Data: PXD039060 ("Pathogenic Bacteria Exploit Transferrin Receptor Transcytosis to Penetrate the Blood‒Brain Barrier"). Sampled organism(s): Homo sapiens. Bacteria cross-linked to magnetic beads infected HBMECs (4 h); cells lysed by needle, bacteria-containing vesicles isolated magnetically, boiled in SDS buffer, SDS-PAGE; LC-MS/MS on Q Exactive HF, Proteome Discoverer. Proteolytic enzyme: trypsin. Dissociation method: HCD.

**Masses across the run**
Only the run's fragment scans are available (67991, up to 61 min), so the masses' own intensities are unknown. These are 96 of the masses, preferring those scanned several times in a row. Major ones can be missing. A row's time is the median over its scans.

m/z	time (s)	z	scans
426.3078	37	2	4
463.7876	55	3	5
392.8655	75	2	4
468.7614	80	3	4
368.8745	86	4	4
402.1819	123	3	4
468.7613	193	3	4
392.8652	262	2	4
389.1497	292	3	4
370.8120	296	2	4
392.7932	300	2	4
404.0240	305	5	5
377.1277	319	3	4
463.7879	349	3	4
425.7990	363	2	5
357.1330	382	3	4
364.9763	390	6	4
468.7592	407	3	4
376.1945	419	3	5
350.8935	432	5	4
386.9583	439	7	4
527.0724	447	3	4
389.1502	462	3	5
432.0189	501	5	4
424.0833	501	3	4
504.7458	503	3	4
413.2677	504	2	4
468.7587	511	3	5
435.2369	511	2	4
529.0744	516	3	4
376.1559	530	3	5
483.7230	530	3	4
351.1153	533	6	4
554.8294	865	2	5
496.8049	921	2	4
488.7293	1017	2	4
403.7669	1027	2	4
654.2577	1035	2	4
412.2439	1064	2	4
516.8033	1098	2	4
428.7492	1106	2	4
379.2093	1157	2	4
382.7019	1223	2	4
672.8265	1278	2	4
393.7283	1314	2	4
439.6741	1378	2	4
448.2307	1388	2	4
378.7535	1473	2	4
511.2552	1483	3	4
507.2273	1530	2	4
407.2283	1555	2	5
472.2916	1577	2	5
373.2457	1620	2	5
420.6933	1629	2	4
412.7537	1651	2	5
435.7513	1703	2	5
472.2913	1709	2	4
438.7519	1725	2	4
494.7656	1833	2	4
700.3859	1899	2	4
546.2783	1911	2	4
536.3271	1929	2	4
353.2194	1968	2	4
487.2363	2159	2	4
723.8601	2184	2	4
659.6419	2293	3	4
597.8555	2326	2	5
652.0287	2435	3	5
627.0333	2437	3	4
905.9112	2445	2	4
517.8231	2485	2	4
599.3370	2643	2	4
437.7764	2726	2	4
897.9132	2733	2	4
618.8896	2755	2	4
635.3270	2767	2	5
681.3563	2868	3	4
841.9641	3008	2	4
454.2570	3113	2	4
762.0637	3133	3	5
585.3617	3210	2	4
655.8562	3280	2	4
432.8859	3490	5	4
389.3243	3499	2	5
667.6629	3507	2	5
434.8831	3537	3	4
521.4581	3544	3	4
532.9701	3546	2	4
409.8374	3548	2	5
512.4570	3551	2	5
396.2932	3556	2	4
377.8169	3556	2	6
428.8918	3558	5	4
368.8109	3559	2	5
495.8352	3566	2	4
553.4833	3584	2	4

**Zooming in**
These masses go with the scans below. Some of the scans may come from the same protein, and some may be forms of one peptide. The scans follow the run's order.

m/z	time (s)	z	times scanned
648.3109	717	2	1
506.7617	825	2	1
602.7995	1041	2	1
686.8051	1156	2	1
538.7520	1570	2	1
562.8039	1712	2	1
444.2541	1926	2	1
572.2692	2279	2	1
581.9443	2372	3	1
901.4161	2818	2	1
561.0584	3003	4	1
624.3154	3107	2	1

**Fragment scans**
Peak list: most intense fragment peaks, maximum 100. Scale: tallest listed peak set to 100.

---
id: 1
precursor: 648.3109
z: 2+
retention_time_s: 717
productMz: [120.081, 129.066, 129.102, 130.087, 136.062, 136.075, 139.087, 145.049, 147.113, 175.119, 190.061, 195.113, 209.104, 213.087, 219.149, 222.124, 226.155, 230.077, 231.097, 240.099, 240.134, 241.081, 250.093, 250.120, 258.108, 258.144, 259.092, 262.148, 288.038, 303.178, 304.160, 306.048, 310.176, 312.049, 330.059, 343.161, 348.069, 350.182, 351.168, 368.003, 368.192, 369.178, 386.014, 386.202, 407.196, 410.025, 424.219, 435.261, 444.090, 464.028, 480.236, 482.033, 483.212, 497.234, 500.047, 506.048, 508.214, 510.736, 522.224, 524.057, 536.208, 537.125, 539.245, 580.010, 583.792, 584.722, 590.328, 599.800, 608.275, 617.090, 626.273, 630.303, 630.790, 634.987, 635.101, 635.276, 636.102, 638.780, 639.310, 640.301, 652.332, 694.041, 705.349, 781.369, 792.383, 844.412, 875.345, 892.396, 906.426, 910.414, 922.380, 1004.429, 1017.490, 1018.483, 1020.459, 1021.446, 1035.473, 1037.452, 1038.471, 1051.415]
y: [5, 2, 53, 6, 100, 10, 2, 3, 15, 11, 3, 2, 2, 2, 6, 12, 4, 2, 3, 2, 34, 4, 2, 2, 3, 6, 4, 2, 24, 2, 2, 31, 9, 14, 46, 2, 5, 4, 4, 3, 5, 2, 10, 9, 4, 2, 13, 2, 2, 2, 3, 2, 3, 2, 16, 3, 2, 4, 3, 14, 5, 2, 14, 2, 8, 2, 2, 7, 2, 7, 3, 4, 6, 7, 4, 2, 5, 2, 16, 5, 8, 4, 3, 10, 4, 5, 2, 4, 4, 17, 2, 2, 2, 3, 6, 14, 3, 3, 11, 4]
Fragment assignments:
147.113 y1
310.176 y2
424.219 y3
539.245 y4
652.332 y5
781.369 y6
910.414 y7
1038.471 y8
583.792 y9(2+)
258.144 b2
386.202 b3
129.102 y1-H2O
130.087 y1-NH3
407.196 y3-NH3
522.224 y4-NH3
892.396 y7-H2O
1020.459 y8-H2O
1021.446 y8-NH3
510.736 y8-H2O(2+)
240.134 b2-H2O
368.192 b3-H2O
369.178 b3-NH3
497.234 b4-H2O
626.273 b5-H2O
639.310 precursor-H2O(2+)
343.161 internal IDN
136.075 imm(Y)
Assignment: EKQEEIDNYK, almost certain, 99%
Protein: ELKS/Rab6-interacting/CAST family member 1 (ERC1, Q8IUD2)

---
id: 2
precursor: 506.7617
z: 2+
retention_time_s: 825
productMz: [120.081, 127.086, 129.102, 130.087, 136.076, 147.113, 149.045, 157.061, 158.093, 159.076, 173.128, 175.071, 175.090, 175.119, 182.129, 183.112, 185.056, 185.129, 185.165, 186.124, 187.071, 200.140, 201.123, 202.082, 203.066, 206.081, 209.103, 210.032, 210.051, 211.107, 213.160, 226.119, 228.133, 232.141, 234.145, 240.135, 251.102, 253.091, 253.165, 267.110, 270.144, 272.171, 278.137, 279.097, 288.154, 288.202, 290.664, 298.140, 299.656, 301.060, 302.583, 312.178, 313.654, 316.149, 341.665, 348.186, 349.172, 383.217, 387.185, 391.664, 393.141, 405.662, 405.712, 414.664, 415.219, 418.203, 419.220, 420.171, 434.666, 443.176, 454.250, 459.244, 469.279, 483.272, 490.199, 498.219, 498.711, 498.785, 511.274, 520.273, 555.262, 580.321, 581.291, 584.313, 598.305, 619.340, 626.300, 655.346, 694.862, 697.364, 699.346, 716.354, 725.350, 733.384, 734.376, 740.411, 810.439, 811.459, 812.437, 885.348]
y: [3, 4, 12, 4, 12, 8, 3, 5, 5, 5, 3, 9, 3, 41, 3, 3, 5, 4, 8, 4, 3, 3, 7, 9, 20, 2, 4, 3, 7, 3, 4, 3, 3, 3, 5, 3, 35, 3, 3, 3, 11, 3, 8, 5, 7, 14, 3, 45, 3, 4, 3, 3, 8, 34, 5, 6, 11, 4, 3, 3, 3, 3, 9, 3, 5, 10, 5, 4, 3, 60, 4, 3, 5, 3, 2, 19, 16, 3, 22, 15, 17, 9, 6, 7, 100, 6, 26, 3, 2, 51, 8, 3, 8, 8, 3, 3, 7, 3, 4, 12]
Fragment assignments:
175.119 y1
312.178 y2
383.217 y3
454.250 y4
511.274 y5
598.305 y6
299.656 y6(2+)
697.364 y7
203.066 b2
316.149 b3
415.219 b4
158.093 y1-NH3
185.056 b2-H2O
298.140 b3-H2O
175.071 a2
288.154 a3
Assignment: DSLVSGAAHR, almost certain, 99%
Protein: Huntingtin-interacting protein 1 (HIP1, O00291)
Looks chimeric with: DYNVTANSK, charge 2, m/z 506.24; its peaks: y1 147.113, y2 234.145, b2 279.097, y3 348.186, b3 393.141, y5 520.273, y6 619.340, y7 733.384

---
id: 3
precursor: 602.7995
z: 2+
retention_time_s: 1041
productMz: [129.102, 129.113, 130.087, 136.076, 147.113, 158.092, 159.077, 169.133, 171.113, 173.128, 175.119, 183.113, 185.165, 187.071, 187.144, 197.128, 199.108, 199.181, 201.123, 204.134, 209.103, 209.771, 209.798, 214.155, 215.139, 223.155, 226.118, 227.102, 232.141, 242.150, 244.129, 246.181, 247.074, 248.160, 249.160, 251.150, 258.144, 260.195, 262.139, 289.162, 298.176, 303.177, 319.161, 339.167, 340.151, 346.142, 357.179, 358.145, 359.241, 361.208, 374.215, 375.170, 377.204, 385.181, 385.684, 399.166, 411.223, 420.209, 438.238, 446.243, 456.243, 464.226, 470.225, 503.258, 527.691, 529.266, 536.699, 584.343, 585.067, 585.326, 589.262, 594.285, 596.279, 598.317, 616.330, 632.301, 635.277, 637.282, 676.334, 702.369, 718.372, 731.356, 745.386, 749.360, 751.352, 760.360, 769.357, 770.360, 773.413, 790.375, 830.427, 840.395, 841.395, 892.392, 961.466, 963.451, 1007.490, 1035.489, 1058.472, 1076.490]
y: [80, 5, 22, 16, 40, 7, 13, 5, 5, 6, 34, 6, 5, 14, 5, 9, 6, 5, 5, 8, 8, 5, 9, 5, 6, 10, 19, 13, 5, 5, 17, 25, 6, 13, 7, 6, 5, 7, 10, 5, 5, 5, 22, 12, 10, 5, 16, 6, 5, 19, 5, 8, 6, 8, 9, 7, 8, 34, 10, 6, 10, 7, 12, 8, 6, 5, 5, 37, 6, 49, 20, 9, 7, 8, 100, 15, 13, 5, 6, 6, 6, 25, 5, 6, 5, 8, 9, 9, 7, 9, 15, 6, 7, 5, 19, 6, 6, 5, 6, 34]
Fragment assignments:
147.113 y1
262.139 y2
319.161 y3
420.209 y4
616.330 y6
731.356 y7
830.427 y8
961.466 y9
1076.490 y10
244.129 b2
375.170 b3
589.262 b5
129.102 y1-H2O
130.087 y1-NH3
598.317 y6-H2O
357.179 y7-H2O(2+)
226.118 b2-H2O
227.102 b2-NH3
358.145 b3-NH3
594.285 precursor-NH3(2+)
258.144 internal VTG
298.176 internal PVT
346.142 internal DMV
411.223 internal VDPV
470.225 internal PVTGD
Assignment: KDMVDPVTGDK, almost certain, 99%
Protein: Nitric oxide synthase-interacting protein (NOSIP, Q9Y314)

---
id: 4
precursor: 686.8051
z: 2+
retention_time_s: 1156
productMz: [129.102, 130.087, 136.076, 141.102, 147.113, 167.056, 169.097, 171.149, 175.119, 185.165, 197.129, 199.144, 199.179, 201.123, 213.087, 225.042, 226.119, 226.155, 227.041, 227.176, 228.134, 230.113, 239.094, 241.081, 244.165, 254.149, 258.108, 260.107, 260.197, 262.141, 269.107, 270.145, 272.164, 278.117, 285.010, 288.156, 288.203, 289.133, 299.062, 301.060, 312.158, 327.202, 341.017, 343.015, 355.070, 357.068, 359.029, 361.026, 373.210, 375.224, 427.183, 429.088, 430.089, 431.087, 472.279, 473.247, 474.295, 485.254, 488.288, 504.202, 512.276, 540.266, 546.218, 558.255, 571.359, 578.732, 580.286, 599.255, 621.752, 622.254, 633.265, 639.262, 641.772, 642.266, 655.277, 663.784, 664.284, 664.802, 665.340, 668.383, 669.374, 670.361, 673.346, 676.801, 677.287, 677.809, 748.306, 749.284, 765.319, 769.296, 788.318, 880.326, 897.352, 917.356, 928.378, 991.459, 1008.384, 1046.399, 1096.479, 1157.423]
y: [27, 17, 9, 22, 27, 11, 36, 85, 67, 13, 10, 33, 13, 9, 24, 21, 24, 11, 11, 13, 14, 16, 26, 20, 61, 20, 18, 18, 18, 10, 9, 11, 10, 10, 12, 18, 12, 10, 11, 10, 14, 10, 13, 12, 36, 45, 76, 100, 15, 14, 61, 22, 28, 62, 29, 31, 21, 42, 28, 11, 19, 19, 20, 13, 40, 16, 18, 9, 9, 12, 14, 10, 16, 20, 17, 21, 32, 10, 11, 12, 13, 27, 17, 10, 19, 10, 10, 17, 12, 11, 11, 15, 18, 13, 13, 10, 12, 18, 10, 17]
Fragment assignments:
278.117 y2
546.218 y4
788.318 y6
917.356 y7
1046.399 y8
199.144 b2
327.202 b3
260.107 y2-H2O
1157.423 y9-NH3
578.732 y9-H2O(2+)
171.149 a2
677.809 precursor-H2O(2+)
Assignment: VVQEENQHMQM, highly likely, 85%
Protein: ELKS/Rab6-interacting/CAST family member 1 (ERC1, Q8IUD2)

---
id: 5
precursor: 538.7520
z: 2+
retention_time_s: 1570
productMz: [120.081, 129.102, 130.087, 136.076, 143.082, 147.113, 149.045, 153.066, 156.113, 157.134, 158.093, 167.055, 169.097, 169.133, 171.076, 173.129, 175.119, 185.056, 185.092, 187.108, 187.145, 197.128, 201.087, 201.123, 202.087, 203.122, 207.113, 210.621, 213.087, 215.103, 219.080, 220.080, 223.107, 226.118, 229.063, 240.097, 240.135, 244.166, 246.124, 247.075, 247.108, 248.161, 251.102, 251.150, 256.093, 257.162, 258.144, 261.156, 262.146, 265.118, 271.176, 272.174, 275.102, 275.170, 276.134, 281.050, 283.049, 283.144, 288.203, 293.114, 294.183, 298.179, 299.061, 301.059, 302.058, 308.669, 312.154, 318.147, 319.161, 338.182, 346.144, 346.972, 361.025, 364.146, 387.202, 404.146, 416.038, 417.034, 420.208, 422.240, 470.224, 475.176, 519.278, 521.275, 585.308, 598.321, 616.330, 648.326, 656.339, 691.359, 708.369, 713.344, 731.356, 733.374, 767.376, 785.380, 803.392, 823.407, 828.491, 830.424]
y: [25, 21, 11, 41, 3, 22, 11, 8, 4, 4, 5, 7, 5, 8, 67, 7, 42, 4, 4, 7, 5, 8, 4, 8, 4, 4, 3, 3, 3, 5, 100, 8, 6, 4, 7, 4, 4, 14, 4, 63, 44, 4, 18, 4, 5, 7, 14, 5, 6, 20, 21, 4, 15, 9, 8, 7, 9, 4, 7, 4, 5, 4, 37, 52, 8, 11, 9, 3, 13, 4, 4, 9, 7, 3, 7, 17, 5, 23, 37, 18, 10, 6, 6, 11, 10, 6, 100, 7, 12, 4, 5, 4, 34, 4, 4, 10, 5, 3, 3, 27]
Relative to scan 3, the neutral mass is about 128.10 Da lighter. The peaks in common include that scan's y1, y3, y4, y6, y7 and y8. Shifted by that mass: scan 3's b3 to 247.075 (b2 here).
Fragment assignments:
147.113 y1
319.161 y3
420.208 y4
519.278 y5
616.330 y6
308.669 y6(2+)
731.356 y7
830.424 y8
247.075 b2
346.144 b3
129.102 y1-H2O
130.087 y1-NH3
598.321 y6-H2O
713.344 y7-H2O
229.063 b2-H2O
219.080 a2
318.147 a3
240.135 internal VTG-H2O
258.144 internal VTG
298.179 internal PVT
312.154 internal VDP
470.224 internal PVTGD
Assignment: DMVDPVTGDK, almost certain, 99%
Protein: Nitric oxide synthase-interacting protein (NOSIP, Q9Y314)

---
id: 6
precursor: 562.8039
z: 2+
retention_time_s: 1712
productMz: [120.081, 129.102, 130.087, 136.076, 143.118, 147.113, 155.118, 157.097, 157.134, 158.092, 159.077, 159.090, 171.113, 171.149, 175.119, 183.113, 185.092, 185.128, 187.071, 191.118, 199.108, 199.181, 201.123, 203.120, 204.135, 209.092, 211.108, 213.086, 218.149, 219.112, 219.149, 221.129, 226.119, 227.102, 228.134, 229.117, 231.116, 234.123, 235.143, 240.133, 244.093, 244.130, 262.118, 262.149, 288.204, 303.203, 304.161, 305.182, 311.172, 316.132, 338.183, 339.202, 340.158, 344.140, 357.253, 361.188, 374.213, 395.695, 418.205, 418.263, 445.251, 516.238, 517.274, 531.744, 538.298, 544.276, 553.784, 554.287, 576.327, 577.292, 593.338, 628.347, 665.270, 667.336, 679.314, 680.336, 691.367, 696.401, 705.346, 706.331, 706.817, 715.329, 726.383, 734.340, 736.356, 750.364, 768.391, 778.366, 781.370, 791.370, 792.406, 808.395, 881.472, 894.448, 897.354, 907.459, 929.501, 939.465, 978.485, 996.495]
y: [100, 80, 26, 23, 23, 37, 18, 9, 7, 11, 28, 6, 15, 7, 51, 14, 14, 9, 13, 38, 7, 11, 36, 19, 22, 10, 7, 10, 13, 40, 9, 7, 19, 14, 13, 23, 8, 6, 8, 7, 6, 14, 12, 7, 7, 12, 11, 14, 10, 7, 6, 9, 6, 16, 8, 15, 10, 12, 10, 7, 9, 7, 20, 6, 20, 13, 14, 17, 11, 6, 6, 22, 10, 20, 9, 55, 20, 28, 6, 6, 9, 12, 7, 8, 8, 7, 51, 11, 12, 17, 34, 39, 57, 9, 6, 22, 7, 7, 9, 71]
Fragment assignments:
175.119 y1
262.149 y2
538.298 y4
667.336 y5
768.391 y6
881.472 y7
996.495 y8
244.130 b2
750.364 b6
158.092 y1-NH3
978.485 y8-H2O
226.119 b2-H2O
227.102 b2-NH3
339.202 b3-H2O
554.287 precursor-NH3(2+)
136.076 imm(Y)
Assignment: KDLTEYLSR, almost certain, 99%
Protein: Heterogeneous nuclear ribonucleoprotein D-like (HNRNPDL, O14979)

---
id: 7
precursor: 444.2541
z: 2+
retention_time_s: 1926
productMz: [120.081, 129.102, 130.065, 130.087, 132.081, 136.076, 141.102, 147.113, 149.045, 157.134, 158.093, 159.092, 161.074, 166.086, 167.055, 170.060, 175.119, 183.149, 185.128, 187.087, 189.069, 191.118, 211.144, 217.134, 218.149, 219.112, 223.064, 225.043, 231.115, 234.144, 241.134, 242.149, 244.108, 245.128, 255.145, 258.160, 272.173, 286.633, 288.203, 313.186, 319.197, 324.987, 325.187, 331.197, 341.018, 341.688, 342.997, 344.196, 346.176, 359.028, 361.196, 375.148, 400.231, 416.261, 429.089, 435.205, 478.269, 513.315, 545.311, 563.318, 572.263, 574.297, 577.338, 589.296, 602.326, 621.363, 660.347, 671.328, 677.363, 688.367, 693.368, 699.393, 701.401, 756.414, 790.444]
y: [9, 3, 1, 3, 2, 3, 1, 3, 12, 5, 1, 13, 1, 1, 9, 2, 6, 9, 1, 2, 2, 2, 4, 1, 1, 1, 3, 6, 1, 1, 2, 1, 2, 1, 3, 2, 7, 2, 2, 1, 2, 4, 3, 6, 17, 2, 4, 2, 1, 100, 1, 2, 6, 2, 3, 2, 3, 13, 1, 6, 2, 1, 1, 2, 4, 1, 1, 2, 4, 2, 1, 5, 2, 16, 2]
Fragment assignments:
147.113 y1
218.149 y2
319.197 y3
563.318 y5
677.363 y6
790.444 y7
211.144 b2
325.187 b3
129.102 y1-H2O
130.087 y1-NH3
545.311 y5-H2O
183.149 a2
120.081 imm(F)
Assignment: PLNPFTAK, more likely than not, 80%
Protein: Nitric oxide synthase-interacting protein (NOSIP, Q9Y314), if the peptide is right

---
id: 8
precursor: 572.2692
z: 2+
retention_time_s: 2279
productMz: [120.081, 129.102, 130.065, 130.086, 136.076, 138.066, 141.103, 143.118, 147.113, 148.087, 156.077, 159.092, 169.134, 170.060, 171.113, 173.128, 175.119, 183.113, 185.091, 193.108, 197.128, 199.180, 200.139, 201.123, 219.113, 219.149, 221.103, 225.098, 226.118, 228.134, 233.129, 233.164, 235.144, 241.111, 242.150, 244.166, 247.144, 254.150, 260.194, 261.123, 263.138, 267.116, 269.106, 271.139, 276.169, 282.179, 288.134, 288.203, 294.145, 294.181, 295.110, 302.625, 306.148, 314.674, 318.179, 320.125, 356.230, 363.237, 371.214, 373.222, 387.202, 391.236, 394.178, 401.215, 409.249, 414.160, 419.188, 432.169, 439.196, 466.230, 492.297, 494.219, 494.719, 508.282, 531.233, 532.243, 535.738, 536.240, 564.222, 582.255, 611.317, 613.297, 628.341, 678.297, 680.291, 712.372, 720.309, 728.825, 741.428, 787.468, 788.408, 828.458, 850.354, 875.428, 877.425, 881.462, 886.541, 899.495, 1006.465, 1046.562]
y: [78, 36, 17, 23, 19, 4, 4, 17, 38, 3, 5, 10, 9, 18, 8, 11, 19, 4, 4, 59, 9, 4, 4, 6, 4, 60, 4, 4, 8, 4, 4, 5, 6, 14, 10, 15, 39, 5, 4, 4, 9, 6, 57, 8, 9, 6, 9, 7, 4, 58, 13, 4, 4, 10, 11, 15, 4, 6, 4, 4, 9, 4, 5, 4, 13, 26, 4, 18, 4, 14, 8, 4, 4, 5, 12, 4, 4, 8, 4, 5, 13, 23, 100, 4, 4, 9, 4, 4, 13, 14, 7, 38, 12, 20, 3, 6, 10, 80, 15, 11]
Fragment assignments:
147.113 y1
294.181 y2
466.230 y4
613.297 y5
712.372 y6
875.428 y7
1006.465 y8
269.106 b2
432.169 b3
531.233 b4
850.354 b7
129.102 y1-H2O
130.086 y1-NH3
276.169 y2-H2O
414.160 b3-H2O
241.111 a2
320.125 internal FGD
394.178 internal MYV
120.081 imm(F)
136.076 imm(Y)
Assignment: HMYVFGDFK, almost certain, 99%
Protein: Endoplasmic reticulum resident protein 44 (ERP44, Q9BS26)

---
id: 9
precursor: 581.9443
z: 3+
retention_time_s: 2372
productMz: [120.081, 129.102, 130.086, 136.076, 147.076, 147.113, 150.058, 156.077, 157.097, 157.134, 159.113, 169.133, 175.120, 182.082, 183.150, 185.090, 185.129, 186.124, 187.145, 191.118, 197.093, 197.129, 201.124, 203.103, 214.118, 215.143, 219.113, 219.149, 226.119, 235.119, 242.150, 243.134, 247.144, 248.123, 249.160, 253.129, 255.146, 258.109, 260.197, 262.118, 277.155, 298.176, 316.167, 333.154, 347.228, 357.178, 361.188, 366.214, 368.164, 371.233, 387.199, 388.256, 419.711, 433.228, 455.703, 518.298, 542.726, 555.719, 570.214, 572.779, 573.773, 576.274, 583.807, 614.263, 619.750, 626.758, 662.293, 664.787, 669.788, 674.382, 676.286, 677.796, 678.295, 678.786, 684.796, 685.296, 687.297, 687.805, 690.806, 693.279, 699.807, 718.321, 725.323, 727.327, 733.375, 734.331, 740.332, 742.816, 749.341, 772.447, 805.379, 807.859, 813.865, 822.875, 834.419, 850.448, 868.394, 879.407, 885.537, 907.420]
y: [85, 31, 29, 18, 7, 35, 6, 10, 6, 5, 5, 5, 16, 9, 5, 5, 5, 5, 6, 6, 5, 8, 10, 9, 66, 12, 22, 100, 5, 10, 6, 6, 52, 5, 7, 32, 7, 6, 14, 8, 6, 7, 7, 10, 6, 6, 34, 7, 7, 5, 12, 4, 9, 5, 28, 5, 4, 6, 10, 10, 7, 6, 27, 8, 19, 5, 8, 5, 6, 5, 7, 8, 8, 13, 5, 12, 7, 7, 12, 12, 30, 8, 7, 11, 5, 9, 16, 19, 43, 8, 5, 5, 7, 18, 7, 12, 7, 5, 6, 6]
Fragment assignments:
147.113 y1
260.197 y2
388.256 y3
733.375 y6
834.419 y7
542.726 y9(2+)
699.807 y13(2+)
749.341 y14(2+)
822.875 y15(2+)
247.144 b2
129.102 y1-H2O
130.086 y1-NH3
371.233 y3-NH3
662.293 y12-H2O(2+)
690.806 y13-H2O(2+)
740.332 y14-H2O(2+)
813.865 y15-H2O(2+)
219.149 a2
214.118 internal VGG
298.176 internal LSP
361.188 internal FVGG
120.081 imm(F)
Assignment: VFVGGLSPDTSEEQIK + a calcium ion in place of two protons (+37.947 Da) (site open), highly likely, 90%
Protein: Heterogeneous nuclear ribonucleoprotein D-like (HNRNPDL, O14979)

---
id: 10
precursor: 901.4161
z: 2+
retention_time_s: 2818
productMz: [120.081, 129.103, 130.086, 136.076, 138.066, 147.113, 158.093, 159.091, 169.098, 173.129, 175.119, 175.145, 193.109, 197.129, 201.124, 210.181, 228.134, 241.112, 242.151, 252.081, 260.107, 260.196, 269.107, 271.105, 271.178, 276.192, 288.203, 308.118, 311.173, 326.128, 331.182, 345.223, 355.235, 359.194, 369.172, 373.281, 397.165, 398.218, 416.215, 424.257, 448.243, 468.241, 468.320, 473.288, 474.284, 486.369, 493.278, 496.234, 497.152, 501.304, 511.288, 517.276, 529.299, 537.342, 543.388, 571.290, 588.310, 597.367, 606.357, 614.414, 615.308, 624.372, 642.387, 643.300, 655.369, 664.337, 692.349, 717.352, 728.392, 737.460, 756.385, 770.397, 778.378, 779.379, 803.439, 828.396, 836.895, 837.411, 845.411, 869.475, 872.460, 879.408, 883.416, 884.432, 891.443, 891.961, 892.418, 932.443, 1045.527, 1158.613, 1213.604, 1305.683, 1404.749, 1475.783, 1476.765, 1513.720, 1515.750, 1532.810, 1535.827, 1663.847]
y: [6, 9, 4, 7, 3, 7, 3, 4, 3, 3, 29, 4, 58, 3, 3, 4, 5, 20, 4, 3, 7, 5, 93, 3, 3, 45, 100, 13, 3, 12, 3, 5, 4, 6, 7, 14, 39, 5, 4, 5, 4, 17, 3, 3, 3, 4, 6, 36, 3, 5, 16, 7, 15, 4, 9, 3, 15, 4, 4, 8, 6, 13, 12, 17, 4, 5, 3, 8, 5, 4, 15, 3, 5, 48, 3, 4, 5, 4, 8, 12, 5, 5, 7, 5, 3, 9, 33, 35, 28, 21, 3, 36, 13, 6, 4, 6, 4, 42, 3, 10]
Fragment assignments: no ion series assigned
Assignment: no reliable match

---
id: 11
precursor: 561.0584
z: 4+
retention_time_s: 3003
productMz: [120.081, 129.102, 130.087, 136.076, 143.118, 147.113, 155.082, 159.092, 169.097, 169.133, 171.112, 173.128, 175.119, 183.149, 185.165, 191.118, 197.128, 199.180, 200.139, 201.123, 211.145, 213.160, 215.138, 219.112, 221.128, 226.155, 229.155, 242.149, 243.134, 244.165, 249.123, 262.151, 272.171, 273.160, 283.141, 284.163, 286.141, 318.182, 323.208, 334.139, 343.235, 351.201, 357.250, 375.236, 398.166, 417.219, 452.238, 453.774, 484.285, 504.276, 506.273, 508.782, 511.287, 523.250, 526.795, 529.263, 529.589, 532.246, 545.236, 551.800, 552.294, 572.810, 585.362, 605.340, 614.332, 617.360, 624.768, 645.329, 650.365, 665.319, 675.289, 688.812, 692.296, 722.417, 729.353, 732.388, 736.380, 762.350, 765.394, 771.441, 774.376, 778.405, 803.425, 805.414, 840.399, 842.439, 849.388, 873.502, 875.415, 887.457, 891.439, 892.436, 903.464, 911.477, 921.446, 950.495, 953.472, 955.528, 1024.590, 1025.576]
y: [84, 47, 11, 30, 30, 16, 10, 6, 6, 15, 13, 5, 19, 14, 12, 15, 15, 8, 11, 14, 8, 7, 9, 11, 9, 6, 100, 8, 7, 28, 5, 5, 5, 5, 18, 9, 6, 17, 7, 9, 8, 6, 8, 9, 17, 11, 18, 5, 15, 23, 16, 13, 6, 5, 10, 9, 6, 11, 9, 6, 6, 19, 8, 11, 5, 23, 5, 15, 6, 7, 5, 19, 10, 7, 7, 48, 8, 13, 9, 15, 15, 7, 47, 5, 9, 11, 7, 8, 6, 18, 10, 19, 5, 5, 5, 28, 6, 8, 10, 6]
Fragment assignments:
175.119 y1
417.219 y3
532.246 y4
645.329 y5
774.376 y6
887.457 y7
903.464 b8
452.238 b8(2+)
508.782 b9(2+)
572.810 b10(2+)
Assignment: HKPSPDQIIQPLLELDQNR, highly likely, 90%
Protein: ELKS/Rab6-interacting/CAST family member 1 (ERC1, Q8IUD2)

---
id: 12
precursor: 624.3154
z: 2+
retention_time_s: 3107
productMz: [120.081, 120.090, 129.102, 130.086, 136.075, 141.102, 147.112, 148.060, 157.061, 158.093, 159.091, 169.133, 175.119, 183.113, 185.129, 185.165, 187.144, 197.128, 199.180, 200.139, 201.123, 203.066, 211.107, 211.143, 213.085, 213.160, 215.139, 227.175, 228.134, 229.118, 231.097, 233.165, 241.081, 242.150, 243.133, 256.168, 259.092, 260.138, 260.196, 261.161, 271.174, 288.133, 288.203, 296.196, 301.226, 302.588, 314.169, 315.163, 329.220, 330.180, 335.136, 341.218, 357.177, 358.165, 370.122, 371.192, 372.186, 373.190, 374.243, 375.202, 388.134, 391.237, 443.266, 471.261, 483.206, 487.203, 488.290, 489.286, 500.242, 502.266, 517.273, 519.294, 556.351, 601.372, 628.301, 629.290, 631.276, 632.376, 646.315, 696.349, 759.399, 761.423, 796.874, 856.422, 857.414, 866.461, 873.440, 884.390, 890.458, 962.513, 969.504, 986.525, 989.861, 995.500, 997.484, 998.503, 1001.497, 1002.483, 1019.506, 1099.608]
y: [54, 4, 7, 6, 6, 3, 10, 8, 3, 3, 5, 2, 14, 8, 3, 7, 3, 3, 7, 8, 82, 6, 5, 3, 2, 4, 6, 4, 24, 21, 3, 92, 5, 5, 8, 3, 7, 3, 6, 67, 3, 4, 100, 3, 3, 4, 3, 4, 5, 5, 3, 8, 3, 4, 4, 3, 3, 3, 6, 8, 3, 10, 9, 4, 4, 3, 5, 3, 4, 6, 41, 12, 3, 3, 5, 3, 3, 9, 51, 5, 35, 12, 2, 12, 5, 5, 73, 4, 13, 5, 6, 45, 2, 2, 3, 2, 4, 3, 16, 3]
Fragment assignments:
147.112 y1
260.196 y2
391.237 y3
519.294 y4
632.376 y5
761.423 y6
890.458 y7
1019.506 y8
229.118 b2
487.203 b4
129.102 y1-H2O
130.086 y1-NH3
502.266 y4-NH3
873.440 y7-NH3
1001.497 y8-H2O
1002.483 y8-NH3
211.107 b2-H2O
201.123 a2
370.122 internal EEE-H2O
371.192 internal EIQ
373.190 internal IQM
388.134 internal EEE
Assignment: DLEEEIQMLK, almost certain, 99%
Protein: ELKS/Rab6-interacting/CAST family member 1 (ERC1, Q8IUD2)

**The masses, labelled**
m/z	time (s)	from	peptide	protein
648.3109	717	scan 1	EKQEEIDNYK	ERC1
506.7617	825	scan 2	DSLVSGAAHR	HIP1
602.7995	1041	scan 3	KDMVDPVTGDK	NOSIP
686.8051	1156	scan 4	VVQEENQHMQM	ERC1
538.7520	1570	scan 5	DMVDPVTGDK	NOSIP
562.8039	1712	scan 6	KDLTEYLSR	HNRNPDL
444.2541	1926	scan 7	PLNPFTAK (uncertain)	NOSIP, if the peptide is right
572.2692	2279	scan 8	HMYVFGDFK	ERP44
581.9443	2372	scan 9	VFVGGLSPDTSEEQIK and a calcium ion in place of two protons (+37.947 Da), position not fixed by the fragments	HNRNPDL
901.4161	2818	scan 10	no label	-
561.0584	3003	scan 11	HKPSPDQIIQPLLELDQNR	ERC1
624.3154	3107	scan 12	DLEEEIQMLK	ERC1

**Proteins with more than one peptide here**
- Scans 1, 4, 11 and 12: 4 peptides of ELKS/Rab6-interacting/CAST family member 1 (ERC1, Q8IUD2). These scans cover residues 217-227, 400-409, 642-651 and 1002-1020 of its 1116 residues.
- Scans 3 and 5: 2 peptides of Nitric oxide synthase-interacting protein (NOSIP, Q9Y314). These scans cover residues 257-267 of its 301 residues. Scan 7 may belong here too.
- Scans 6 and 9: 2 peptides of Heterogeneous nuclear ribonucleoprotein D-like (HNRNPDL, O14979). These scans cover residues 162-170 and 235-250 of its 420 residues.